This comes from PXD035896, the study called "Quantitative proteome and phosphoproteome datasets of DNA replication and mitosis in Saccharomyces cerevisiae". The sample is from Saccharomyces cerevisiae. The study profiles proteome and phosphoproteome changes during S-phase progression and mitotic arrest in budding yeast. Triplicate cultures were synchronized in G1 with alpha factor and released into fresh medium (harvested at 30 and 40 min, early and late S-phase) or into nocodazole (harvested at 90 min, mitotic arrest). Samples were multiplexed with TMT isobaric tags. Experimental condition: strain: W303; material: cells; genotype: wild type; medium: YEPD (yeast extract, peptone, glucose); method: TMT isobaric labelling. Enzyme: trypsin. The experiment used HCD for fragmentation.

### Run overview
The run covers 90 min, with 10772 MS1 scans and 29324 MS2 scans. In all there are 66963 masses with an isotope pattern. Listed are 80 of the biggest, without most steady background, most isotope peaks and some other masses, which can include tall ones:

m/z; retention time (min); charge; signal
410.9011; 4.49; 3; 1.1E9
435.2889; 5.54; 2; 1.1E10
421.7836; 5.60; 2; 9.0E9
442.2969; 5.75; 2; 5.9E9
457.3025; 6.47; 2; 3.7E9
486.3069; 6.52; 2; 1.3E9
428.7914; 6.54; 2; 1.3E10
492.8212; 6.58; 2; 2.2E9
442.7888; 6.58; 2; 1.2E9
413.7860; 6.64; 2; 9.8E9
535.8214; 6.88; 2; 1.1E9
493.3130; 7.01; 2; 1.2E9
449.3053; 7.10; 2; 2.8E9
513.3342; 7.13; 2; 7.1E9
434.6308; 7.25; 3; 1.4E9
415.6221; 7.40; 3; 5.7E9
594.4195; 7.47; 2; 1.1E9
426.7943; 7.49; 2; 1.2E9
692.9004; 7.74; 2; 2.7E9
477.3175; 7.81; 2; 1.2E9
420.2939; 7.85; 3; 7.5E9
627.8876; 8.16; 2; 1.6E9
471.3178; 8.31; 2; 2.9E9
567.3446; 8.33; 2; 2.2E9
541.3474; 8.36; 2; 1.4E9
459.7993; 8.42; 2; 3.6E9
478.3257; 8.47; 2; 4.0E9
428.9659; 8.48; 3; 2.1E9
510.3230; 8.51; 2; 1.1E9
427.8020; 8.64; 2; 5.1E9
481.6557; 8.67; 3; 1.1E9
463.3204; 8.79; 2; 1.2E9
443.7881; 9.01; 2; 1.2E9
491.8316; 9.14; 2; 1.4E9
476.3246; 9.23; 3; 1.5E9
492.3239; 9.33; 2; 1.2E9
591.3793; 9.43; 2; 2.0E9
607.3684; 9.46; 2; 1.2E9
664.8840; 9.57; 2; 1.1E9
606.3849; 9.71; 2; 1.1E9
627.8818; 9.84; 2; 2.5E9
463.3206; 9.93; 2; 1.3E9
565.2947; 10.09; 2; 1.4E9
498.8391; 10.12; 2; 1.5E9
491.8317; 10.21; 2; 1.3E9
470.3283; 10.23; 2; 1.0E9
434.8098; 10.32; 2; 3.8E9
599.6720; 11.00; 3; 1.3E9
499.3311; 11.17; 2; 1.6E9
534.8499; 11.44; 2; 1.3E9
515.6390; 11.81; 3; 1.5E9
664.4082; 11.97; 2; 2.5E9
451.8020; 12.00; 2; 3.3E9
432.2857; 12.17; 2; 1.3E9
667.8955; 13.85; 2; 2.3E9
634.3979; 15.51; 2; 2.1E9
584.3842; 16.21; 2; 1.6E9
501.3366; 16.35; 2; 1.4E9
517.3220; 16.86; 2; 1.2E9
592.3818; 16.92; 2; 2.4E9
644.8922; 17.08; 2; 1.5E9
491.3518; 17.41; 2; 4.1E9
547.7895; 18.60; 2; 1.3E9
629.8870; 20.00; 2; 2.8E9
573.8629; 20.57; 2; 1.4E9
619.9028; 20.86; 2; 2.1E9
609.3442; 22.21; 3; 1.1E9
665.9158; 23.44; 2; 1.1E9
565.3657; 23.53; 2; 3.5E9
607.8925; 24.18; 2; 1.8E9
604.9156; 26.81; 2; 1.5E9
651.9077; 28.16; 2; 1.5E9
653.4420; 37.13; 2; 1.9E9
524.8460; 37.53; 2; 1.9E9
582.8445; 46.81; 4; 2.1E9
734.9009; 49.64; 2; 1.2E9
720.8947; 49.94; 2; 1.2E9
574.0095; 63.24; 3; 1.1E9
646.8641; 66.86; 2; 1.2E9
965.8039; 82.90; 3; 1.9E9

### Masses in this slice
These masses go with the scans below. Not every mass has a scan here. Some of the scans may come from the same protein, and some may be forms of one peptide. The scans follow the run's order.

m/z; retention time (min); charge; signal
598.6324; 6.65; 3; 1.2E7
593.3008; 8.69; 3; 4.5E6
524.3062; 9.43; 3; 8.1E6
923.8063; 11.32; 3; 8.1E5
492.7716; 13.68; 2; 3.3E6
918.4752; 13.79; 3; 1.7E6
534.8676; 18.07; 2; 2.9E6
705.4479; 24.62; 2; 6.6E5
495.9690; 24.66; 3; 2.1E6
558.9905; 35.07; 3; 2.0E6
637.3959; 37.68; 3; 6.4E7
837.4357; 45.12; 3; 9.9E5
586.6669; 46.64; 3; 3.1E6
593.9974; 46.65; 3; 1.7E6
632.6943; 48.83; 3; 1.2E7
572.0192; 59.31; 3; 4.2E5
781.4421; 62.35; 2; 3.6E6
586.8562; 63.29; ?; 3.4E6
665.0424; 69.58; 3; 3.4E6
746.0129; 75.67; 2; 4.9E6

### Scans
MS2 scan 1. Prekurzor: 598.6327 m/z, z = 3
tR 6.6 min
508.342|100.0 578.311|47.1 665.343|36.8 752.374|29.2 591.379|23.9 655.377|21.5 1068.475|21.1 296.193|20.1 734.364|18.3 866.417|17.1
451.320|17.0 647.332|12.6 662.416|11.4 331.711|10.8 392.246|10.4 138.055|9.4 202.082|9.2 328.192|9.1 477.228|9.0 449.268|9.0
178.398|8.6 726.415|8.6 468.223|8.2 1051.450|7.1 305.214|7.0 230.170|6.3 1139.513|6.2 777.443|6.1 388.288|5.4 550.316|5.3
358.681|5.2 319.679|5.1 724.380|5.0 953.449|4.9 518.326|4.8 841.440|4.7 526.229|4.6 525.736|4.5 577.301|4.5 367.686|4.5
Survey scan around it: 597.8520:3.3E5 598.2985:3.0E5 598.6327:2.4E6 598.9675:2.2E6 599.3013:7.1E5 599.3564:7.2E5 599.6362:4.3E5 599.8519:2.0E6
Peptide: [+304.2071]-SGESSNSDAM[+15.9949]GK[+304.2071]
Certainty: almost certain
Protein: Uncharacterized protein YOR020W-A (YOR020W-A, Q3E824)
Explained peaks: 451.320 = y1; 508.342 = y2; 655.377 = y3; 328.192 = y3^2+; 726.415 = y4; 841.440 = y5; 468.223 = y11^3+; 392.246 = b1; 449.268 = b2; 578.311 = b3; 665.343 = b4; 752.374 = b5; 866.417 = b6; 953.449 = b7; 1068.475 = b8; 1139.513 = b9; 591.379 = y3-CH4SO; 296.193 = y3-CH4SO^2+; 319.679 = y3-NH3^2+; 662.416 = y4-CH4SO; 777.443 = y5-CH4SO; 647.332 = b4-H2O; 734.364 = b5-H2O; 1051.450 = b8-NH3; 550.316 = a3; 724.380 = a5; 577.301 = prec-CH4SO^3+; 202.082 = internal-SN; 305.214 = intact tag

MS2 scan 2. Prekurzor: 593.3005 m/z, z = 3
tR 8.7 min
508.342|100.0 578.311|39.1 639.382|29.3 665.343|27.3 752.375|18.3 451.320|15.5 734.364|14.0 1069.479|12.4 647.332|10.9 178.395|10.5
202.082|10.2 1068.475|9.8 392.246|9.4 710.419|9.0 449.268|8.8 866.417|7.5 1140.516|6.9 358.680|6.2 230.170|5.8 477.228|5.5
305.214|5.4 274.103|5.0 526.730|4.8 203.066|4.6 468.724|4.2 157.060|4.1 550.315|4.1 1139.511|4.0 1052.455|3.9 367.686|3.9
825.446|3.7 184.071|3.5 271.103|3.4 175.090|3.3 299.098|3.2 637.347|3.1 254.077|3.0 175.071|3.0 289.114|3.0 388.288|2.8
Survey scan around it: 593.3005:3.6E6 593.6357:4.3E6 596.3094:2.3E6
Relative to scan 1, the neutral mass is about 16.00 Da lighter. The peaks in common include scan 1's b3, b4, b5, b6, b8, b9, y1 and y2. Shifted by that mass: scan 1's y3 to 639.382, y4 to 710.419, y5 to 825.446.
Peptide: [+304.2071]-SGESSNSDAMGK[+304.2071]
Certainty: almost certain
Protein: Uncharacterized protein YOR020W-A (YOR020W-A, Q3E824)
Explained peaks: 451.320 = y1; 508.342 = y2; 639.382 = y3; 710.419 = y4; 825.446 = y5; 392.246 = b1; 449.268 = b2; 578.311 = b3; 665.343 = b4; 752.375 = b5; 866.417 = b6; 1068.475 = b8; 1139.511 = b9; 647.332 = b4-H2O; 734.364 = b5-H2O; 550.315 = a3; 637.347 = a4; 157.060 = internal-SS-H2O; 175.071 = internal-SS; 184.071 = internal-SN-H2O; 202.082 = internal-SN; 203.066 = internal-SD; 271.103 = internal-SSN-H2O; 274.103 = internal-GES; 289.114 = internal-SSN; 305.214 = intact tag; 1069.479 = b8 iso1

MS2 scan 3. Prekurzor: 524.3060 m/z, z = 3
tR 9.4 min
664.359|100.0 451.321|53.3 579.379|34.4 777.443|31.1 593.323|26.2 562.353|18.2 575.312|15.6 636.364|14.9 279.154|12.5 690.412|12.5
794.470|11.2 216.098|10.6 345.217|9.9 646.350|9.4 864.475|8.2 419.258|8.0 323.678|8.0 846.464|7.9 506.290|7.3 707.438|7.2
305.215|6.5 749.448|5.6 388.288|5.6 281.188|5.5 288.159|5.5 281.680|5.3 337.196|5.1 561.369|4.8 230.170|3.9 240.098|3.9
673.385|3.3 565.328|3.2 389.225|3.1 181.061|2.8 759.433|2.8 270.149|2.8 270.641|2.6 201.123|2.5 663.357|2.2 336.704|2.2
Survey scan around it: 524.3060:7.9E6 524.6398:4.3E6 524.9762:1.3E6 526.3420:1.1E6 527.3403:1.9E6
Peptide: [+304.2071]-NSSALSQQK[+304.2071]
Certainty: almost certain
Protein: Uncharacterized protein YOR020W-A (YOR020W-A, Q3E824)
Explained peaks: 451.321 = y1; 579.379 = y2; 707.438 = y3; 794.470 = y4; 419.258 = b1; 506.290 = b2; 593.323 = b3; 664.359 = b4; 777.443 = b5; 864.475 = b6; 561.369 = y2-H2O; 562.353 = y2-NH3; 281.680 = y2-NH3^2+; 690.412 = y3-NH3; 389.225 = y4-NH3^2+; 575.312 = b3-H2O; 646.350 = b4-H2O; 759.433 = b5-H2O; 846.464 = b6-H2O; 565.328 = a3; 636.364 = a4; 749.448 = a5; 201.123 = internal-LS; 216.098 = internal-SQ; 305.215 = intact tag

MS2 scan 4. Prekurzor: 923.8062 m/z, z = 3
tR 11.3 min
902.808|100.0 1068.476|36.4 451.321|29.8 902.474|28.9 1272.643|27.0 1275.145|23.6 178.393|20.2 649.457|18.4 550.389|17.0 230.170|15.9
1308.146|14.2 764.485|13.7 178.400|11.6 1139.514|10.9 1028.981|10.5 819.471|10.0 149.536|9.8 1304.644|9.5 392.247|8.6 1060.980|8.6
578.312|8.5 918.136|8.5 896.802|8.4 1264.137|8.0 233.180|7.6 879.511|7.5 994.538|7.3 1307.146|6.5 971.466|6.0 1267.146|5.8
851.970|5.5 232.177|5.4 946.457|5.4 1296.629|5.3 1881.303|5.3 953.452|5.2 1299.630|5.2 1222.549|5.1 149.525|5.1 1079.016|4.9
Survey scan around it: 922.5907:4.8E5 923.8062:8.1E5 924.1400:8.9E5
Relative to scan 1, this peptide measures about 975.52 Da heavier. Recurring here: that scan's b1, b3, b7, b8, b9 and y1.
Peptide: [+304.2071]-SGESSNSDAM[+15.9949]GK[+304.2071]DDDVVK[+304.2071]
Certainty: almost certain
Protein: Uncharacterized protein YOR020W-A (YOR020W-A, Q3E824)
Explained peaks: 451.321 = y1; 550.389 = y2; 649.457 = y3; 764.485 = y4; 879.511 = y5; 994.538 = y6; 392.247 = b1; 578.312 = b3; 953.452 = b7; 1068.476 = b8; 1139.514 = b9; 1060.980 = b15^2+; 1222.549 = b10-CH4SO; 902.474 = prec-CH4SO^3+; 918.136 = prec-NH3^3+

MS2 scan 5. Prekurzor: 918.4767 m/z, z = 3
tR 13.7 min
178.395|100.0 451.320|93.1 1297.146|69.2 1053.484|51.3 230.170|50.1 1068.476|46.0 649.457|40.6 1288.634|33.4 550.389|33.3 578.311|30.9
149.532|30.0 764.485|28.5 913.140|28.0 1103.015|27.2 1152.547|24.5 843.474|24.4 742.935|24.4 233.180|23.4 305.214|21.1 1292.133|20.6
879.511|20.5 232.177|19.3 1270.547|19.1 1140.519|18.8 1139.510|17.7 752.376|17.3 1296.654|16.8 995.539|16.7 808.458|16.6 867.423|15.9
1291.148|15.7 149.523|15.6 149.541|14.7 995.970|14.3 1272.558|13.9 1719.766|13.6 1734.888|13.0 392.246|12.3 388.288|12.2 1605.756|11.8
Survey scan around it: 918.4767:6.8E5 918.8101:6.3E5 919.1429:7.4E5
Relative to scan 4, this peptide measures about 15.99 Da lighter. Recurring here: that scan's b3, b8, b9, y1, y2, y3, y4 and y5.
Peptide: [+304.2071]-SGESSNSDAMGK[+304.2071]DDDVVK[+304.2071]
Certainty: almost certain
Protein: Uncharacterized protein YOR020W-A (YOR020W-A, Q3E824)
Explained peaks: 451.320 = y1; 550.389 = y2; 649.457 = y3; 764.485 = y4; 879.511 = y5; 843.474 = y10^2+; 392.246 = b1; 578.311 = b3; 752.376 = b5; 1068.476 = b8; 1139.510 = b9; 1270.547 = b10; 305.214 = intact tag; 1140.519 = b9 iso1

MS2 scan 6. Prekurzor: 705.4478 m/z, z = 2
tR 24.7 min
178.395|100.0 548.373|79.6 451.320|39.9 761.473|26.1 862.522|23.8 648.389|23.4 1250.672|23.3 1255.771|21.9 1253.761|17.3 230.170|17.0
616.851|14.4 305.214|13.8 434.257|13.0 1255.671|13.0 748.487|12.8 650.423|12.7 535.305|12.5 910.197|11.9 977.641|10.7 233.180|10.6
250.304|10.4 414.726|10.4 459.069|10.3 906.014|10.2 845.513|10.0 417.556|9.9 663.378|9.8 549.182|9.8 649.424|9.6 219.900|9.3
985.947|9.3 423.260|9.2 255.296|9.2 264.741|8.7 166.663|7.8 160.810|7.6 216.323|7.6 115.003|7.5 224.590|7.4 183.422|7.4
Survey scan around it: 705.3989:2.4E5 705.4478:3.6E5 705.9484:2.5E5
Peptide: [+304.2071]-ETLLTPK[+304.2071]
Certainty: about even
Alternative assignments: [+304.2071]-ETLITPK[+304.2071] (about even)
I/L variants: identical fragment masses.
Protein: Uncharacterized RNA-binding protein YGR250C (YGR250C, P53316) (or a close relative)
Explained peaks, assuming the first: 451.320 = y1; 548.373 = y2; 649.424 = y3; 434.257 = b1; 535.305 = b2; 648.389 = b3; 761.473 = b4; 862.522 = b5; 305.214 = intact tag

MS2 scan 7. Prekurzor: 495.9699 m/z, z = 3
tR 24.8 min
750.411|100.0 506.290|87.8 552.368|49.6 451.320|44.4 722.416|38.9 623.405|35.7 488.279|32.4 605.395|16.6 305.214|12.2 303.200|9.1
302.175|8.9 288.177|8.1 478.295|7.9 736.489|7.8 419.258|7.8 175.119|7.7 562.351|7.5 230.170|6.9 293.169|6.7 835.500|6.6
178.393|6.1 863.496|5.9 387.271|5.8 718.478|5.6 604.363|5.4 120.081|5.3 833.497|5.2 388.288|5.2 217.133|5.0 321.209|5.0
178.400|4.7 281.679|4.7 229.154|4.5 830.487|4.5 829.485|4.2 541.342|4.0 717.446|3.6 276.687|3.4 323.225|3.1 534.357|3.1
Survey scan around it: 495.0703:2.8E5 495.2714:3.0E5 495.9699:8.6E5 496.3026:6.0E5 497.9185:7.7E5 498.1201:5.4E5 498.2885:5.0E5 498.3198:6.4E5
Peptide: [+304.2071]-GGSPFLATK[+304.2071]
Certainty: almost certain
Protein: Mitochondrial import inner membrane translocase subunit TIM14 (PAM18, Q07914)
Explained peaks: 451.320 = y1; 552.368 = y2; 276.687 = y2^2+; 623.405 = y3; 736.489 = y4; 419.258 = b2; 506.290 = b3; 750.411 = b5; 863.496 = b6; 534.357 = y2-H2O; 605.395 = y3-H2O; 303.200 = y3-H2O^2+; 718.478 = y4-H2O; 488.279 = b3-H2O; 478.295 = a3; 722.416 = a5; 835.500 = a6; 120.081 = imm(F); 305.214 = intact tag

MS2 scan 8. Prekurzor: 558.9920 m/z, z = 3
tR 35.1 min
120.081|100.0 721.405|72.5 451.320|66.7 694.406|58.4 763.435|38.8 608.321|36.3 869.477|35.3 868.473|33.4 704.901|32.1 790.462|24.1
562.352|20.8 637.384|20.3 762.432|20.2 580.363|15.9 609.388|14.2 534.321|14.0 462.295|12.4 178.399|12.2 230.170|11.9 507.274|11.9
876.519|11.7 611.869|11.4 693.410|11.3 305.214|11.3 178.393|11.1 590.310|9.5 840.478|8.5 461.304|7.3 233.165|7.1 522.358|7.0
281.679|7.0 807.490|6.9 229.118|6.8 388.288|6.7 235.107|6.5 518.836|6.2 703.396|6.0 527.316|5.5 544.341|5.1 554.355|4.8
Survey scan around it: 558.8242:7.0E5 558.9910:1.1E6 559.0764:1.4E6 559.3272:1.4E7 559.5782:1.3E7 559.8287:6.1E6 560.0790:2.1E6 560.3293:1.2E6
Peptide: [+304.2071]-SDTLFLGGEK[+304.2071]
Certainty: almost certain
Protein: T-complex protein 1 subunit alpha (TCP1, P12612)
Explained peaks: 451.320 = y1; 580.363 = y2; 637.384 = y3; 694.406 = y4; 807.490 = y5; 534.321 = y7^2+; 507.274 = b2; 608.321 = b3; 721.405 = b4; 868.473 = b5; 562.352 = y2-H2O; 281.679 = y2-H2O^2+; 790.462 = y5-NH3; 590.310 = b3-H2O; 703.396 = b4-H2O; 693.410 = a4; 840.478 = a5; 120.081 = imm(F); 305.214 = intact tag; 869.477 = b5 iso1

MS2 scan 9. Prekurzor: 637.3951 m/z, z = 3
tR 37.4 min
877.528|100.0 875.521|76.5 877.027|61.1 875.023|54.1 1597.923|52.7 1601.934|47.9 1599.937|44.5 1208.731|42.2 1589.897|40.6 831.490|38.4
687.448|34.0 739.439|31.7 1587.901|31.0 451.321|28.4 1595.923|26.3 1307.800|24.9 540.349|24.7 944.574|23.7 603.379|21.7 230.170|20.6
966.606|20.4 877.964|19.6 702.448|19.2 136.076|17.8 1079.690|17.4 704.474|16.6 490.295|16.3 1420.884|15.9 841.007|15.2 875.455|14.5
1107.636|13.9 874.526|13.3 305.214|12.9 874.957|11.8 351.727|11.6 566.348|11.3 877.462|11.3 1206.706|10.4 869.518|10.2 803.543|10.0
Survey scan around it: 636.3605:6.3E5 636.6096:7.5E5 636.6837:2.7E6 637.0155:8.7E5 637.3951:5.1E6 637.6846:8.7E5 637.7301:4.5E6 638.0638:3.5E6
Peptide: [+304.2071]-GQLVELYVPRK[+304.2071]
Certainty: almost certain
Protein: Small ribosomal subunit protein eS21A (RPS21A, P0C0V8) (or a close relative)
Explained peaks: 451.321 = y1; 704.474 = y3; 803.543 = y4; 966.606 = y5; 1079.690 = y6; 540.349 = y6^2+; 1208.731 = y7; 1307.800 = y8; 1420.884 = y9; 490.295 = b2; 603.379 = b3; 702.448 = b4; 831.490 = b5; 944.574 = b6; 1107.636 = b7; 1206.706 = b8; 687.448 = y3-NH3; 136.076 = imm(Y); 305.214 = intact tag

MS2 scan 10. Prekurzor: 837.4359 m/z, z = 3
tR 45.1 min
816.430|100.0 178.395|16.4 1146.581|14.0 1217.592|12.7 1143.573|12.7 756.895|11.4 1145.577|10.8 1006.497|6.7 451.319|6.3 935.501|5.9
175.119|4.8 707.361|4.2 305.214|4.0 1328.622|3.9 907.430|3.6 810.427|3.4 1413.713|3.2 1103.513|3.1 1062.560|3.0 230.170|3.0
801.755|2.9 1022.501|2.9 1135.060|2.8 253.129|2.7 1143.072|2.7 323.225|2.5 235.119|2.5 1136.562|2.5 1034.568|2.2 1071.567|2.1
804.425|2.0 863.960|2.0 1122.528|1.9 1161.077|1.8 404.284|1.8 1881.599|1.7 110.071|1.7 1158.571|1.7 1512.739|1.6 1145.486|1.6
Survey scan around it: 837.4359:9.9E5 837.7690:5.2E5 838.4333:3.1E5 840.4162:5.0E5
Peptide: no peptide assigned

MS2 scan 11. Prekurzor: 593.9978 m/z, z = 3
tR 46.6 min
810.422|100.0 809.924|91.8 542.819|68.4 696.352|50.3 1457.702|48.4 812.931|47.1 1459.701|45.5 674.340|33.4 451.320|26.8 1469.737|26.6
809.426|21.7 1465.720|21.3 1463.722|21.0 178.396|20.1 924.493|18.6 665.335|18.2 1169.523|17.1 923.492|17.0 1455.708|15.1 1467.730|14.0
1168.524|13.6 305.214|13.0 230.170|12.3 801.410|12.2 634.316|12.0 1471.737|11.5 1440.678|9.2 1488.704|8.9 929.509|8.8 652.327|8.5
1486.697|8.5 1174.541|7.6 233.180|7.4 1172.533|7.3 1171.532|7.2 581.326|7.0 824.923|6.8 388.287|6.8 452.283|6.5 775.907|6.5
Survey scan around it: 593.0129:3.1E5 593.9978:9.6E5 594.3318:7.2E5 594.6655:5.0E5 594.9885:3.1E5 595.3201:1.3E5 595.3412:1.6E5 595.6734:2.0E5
Peptide: [+304.2071]-FEDLGVGGLDK[+304.2071] plus a sodium ion in place of a proton (+21.982 Da), site not determined
Certainty: highly likely
Protein: Vesicular-fusion protein SEC18 (SEC18, P18759)
Explained peaks: 451.320 = y1; 542.819 = y8^2+; 452.283 = b1; 581.326 = b2; 696.352 = b3; 305.214 = intact tag

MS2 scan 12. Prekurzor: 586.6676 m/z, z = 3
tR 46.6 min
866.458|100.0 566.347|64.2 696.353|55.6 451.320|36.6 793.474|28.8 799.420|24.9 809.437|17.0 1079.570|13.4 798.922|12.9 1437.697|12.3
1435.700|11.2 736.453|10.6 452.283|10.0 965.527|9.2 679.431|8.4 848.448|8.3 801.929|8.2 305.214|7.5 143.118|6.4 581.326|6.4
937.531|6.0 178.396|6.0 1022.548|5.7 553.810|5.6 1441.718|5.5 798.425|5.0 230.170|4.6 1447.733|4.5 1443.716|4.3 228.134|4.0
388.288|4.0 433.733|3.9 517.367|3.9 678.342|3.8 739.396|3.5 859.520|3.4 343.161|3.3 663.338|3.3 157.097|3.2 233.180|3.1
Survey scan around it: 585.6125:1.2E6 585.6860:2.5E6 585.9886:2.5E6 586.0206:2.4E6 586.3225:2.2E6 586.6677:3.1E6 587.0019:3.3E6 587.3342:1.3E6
Against scan 11, the neutral mass is about 21.99 Da lighter. The peaks in common include that scan's b1, b2, b3 and y1.
Peptide: [+304.2071]-FEDLGVGGLDK[+304.2071]
Certainty: almost certain
Protein: Vesicular-fusion protein SEC18 (SEC18, P18759)
Explained peaks: 451.320 = y1; 566.347 = y2; 679.431 = y3; 736.453 = y4; 793.474 = y5; 452.283 = b1; 581.326 = b2; 696.353 = b3; 809.437 = b4; 866.458 = b5; 965.527 = b6; 1022.548 = b7; 1079.570 = b8; 678.342 = b3-H2O; 848.448 = b5-H2O; 937.531 = a6; 157.097 = internal-GV; 228.134 = internal-GGL; 343.161 = internal-GGLD; 305.214 = intact tag

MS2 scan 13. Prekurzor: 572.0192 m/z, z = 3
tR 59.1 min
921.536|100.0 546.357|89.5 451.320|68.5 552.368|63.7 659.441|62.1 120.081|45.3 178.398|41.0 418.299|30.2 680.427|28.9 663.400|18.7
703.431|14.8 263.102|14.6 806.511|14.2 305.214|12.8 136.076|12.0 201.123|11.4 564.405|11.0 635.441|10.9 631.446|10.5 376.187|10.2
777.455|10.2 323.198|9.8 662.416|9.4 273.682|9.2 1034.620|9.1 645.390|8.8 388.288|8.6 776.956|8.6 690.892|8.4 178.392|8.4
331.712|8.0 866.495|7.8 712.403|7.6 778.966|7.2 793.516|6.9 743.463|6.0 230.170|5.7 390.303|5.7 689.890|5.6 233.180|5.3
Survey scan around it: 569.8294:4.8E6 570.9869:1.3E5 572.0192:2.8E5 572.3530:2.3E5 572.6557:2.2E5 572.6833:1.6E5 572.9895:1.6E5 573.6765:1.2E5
Peptide: [+304.2071]-LQIFDIQTK[+304.2071]
Certainty: almost certain
Protein: Vesicular-fusion protein SEC18 (SEC18, P18759)
Explained peaks: 451.320 = y1; 552.368 = y2; 680.427 = y3; 793.516 = y4; 418.299 = b1; 546.357 = b2; 659.441 = b3; 806.511 = b4; 921.536 = b5; 1034.620 = b6; 662.416 = y3-H2O; 663.400 = y3-NH3; 331.712 = y3-H2O^2+; 390.303 = a1; 631.446 = a3; 263.102 = internal-FD; 376.187 = internal-IFD; 120.081 = imm(F); 305.214 = intact tag

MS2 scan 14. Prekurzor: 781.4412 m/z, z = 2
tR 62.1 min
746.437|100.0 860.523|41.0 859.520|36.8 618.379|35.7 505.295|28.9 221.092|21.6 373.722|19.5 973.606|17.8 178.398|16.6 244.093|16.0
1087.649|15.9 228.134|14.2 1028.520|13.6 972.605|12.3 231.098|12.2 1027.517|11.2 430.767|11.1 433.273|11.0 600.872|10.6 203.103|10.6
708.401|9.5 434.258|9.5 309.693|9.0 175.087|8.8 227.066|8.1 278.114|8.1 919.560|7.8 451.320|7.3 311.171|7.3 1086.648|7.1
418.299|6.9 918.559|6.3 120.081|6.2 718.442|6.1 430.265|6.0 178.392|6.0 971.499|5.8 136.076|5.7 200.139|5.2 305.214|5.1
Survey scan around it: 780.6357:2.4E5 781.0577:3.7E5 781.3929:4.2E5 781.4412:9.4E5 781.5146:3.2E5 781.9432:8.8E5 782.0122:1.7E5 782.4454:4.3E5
Peptide: [+304.2071]-EALQILNLTEN
Certainty: almost certain
Protein: Mitochondrial import inner membrane translocase subunit TIM14 (PAM18, Q07914)
Explained peaks: 434.258 = b1; 505.295 = b2; 618.379 = b3; 746.437 = b4; 859.520 = b5; 972.605 = b6; 1086.648 = b7; 244.093 = y2-H2O; 718.442 = a4; 200.139 = internal-LN-CO; 203.103 = internal-TE-CO; 228.134 = internal-LN; 231.098 = internal-TE; 305.214 = intact tag

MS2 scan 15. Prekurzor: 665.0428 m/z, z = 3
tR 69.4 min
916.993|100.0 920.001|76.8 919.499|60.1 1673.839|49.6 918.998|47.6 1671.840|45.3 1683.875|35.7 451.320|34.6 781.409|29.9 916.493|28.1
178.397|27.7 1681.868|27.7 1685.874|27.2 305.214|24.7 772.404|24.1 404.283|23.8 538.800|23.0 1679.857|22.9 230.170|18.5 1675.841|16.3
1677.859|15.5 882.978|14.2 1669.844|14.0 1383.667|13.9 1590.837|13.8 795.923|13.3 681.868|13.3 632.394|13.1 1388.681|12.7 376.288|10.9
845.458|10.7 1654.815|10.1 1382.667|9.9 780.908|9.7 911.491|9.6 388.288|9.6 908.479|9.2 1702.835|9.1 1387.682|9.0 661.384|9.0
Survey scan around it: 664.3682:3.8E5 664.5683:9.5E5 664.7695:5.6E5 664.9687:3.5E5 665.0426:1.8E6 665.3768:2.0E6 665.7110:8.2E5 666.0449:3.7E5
Peptide: none found

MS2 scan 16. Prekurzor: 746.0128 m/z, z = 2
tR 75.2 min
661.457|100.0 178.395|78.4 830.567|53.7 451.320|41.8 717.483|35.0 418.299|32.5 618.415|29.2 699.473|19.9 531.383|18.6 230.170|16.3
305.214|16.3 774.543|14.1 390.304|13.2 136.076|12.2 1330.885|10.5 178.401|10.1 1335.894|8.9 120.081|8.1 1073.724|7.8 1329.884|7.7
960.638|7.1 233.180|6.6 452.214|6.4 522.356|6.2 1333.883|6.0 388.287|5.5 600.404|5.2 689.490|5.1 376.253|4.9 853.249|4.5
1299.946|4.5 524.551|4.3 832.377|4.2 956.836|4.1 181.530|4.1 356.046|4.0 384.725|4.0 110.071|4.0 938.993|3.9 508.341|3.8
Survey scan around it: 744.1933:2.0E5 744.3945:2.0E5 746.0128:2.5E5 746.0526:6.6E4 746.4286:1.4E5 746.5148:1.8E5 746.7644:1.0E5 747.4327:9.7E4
Peptide: [+304.2071]-LLSVIPLK[+304.2071]
Certainty: almost certain
Protein: Exosome complex component RRP4 (RRP4, P38792)
Explained peaks: 451.320 = y1; 661.457 = y3; 774.543 = y4; 960.638 = y6; 1073.724 = y7; 418.299 = b1; 531.383 = b2; 618.415 = b3; 717.483 = b4; 830.567 = b5; 600.404 = b3-H2O; 699.473 = b4-H2O; 390.304 = a1; 689.490 = a4; 305.214 = intact tag

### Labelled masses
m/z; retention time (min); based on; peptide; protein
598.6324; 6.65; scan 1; [+304.2071]-SGESSNSDAM[+15.9949]GK[+304.2071]; YOR020W-A
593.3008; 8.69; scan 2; [+304.2071]-SGESSNSDAMGK[+304.2071]; YOR020W-A
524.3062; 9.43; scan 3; [+304.2071]-NSSALSQQK[+304.2071]; YOR020W-A
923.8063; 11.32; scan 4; [+304.2071]-SGESSNSDAM[+15.9949]GK[+304.2071]DDDVVK[+304.2071]; YOR020W-A
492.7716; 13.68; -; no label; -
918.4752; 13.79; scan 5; [+304.2071]-SGESSNSDAMGK[+304.2071]DDDVVK[+304.2071]; YOR020W-A
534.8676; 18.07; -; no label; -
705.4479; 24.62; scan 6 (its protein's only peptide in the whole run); [+304.2071]-ETLLTPK[+304.2071] (I or L uncertain); YGR250C (or a close relative) (rests on one peptide)
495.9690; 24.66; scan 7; [+304.2071]-GGSPFLATK[+304.2071]; PAM18
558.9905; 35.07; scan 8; [+304.2071]-SDTLFLGGEK[+304.2071]; TCP1
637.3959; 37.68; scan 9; [+304.2071]-GQLVELYVPRK[+304.2071]; RPS21A (or a close relative)
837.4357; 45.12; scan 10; no label; -
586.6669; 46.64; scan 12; [+304.2071]-FEDLGVGGLDK[+304.2071]; SEC18
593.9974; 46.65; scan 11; [+304.2071]-FEDLGVGGLDK[+304.2071] and a sodium ion in place of a proton (+21.982 Da), position not fixed by the fragments; SEC18
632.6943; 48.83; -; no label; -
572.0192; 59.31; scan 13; [+304.2071]-LQIFDIQTK[+304.2071]; SEC18
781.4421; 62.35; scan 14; [+304.2071]-EALQILNLTEN; PAM18
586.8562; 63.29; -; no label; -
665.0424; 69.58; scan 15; no label; -
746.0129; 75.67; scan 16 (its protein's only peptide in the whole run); [+304.2071]-LLSVIPLK[+304.2071]; RRP4 (rests on one peptide)

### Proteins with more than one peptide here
- Scans 1, 2, 3, 4 and 5: 3 peptides of Uncharacterized protein YOR020W-A (YOR020W-A, Q3E824). These scans cover residues 44-70 of its 90 residues.
- Scans 7 and 14: 2 peptides of Mitochondrial import inner membrane translocase subunit TIM14 (PAM18, Q07914). These scans cover residues 112-122 and 145-153 of its 168 residues.
- Scans 11, 12 and 13: 2 peptides of Vesicular-fusion protein SEC18 (SEC18, P18759). These scans cover residues 236-246 and 425-433 of its 758 residues.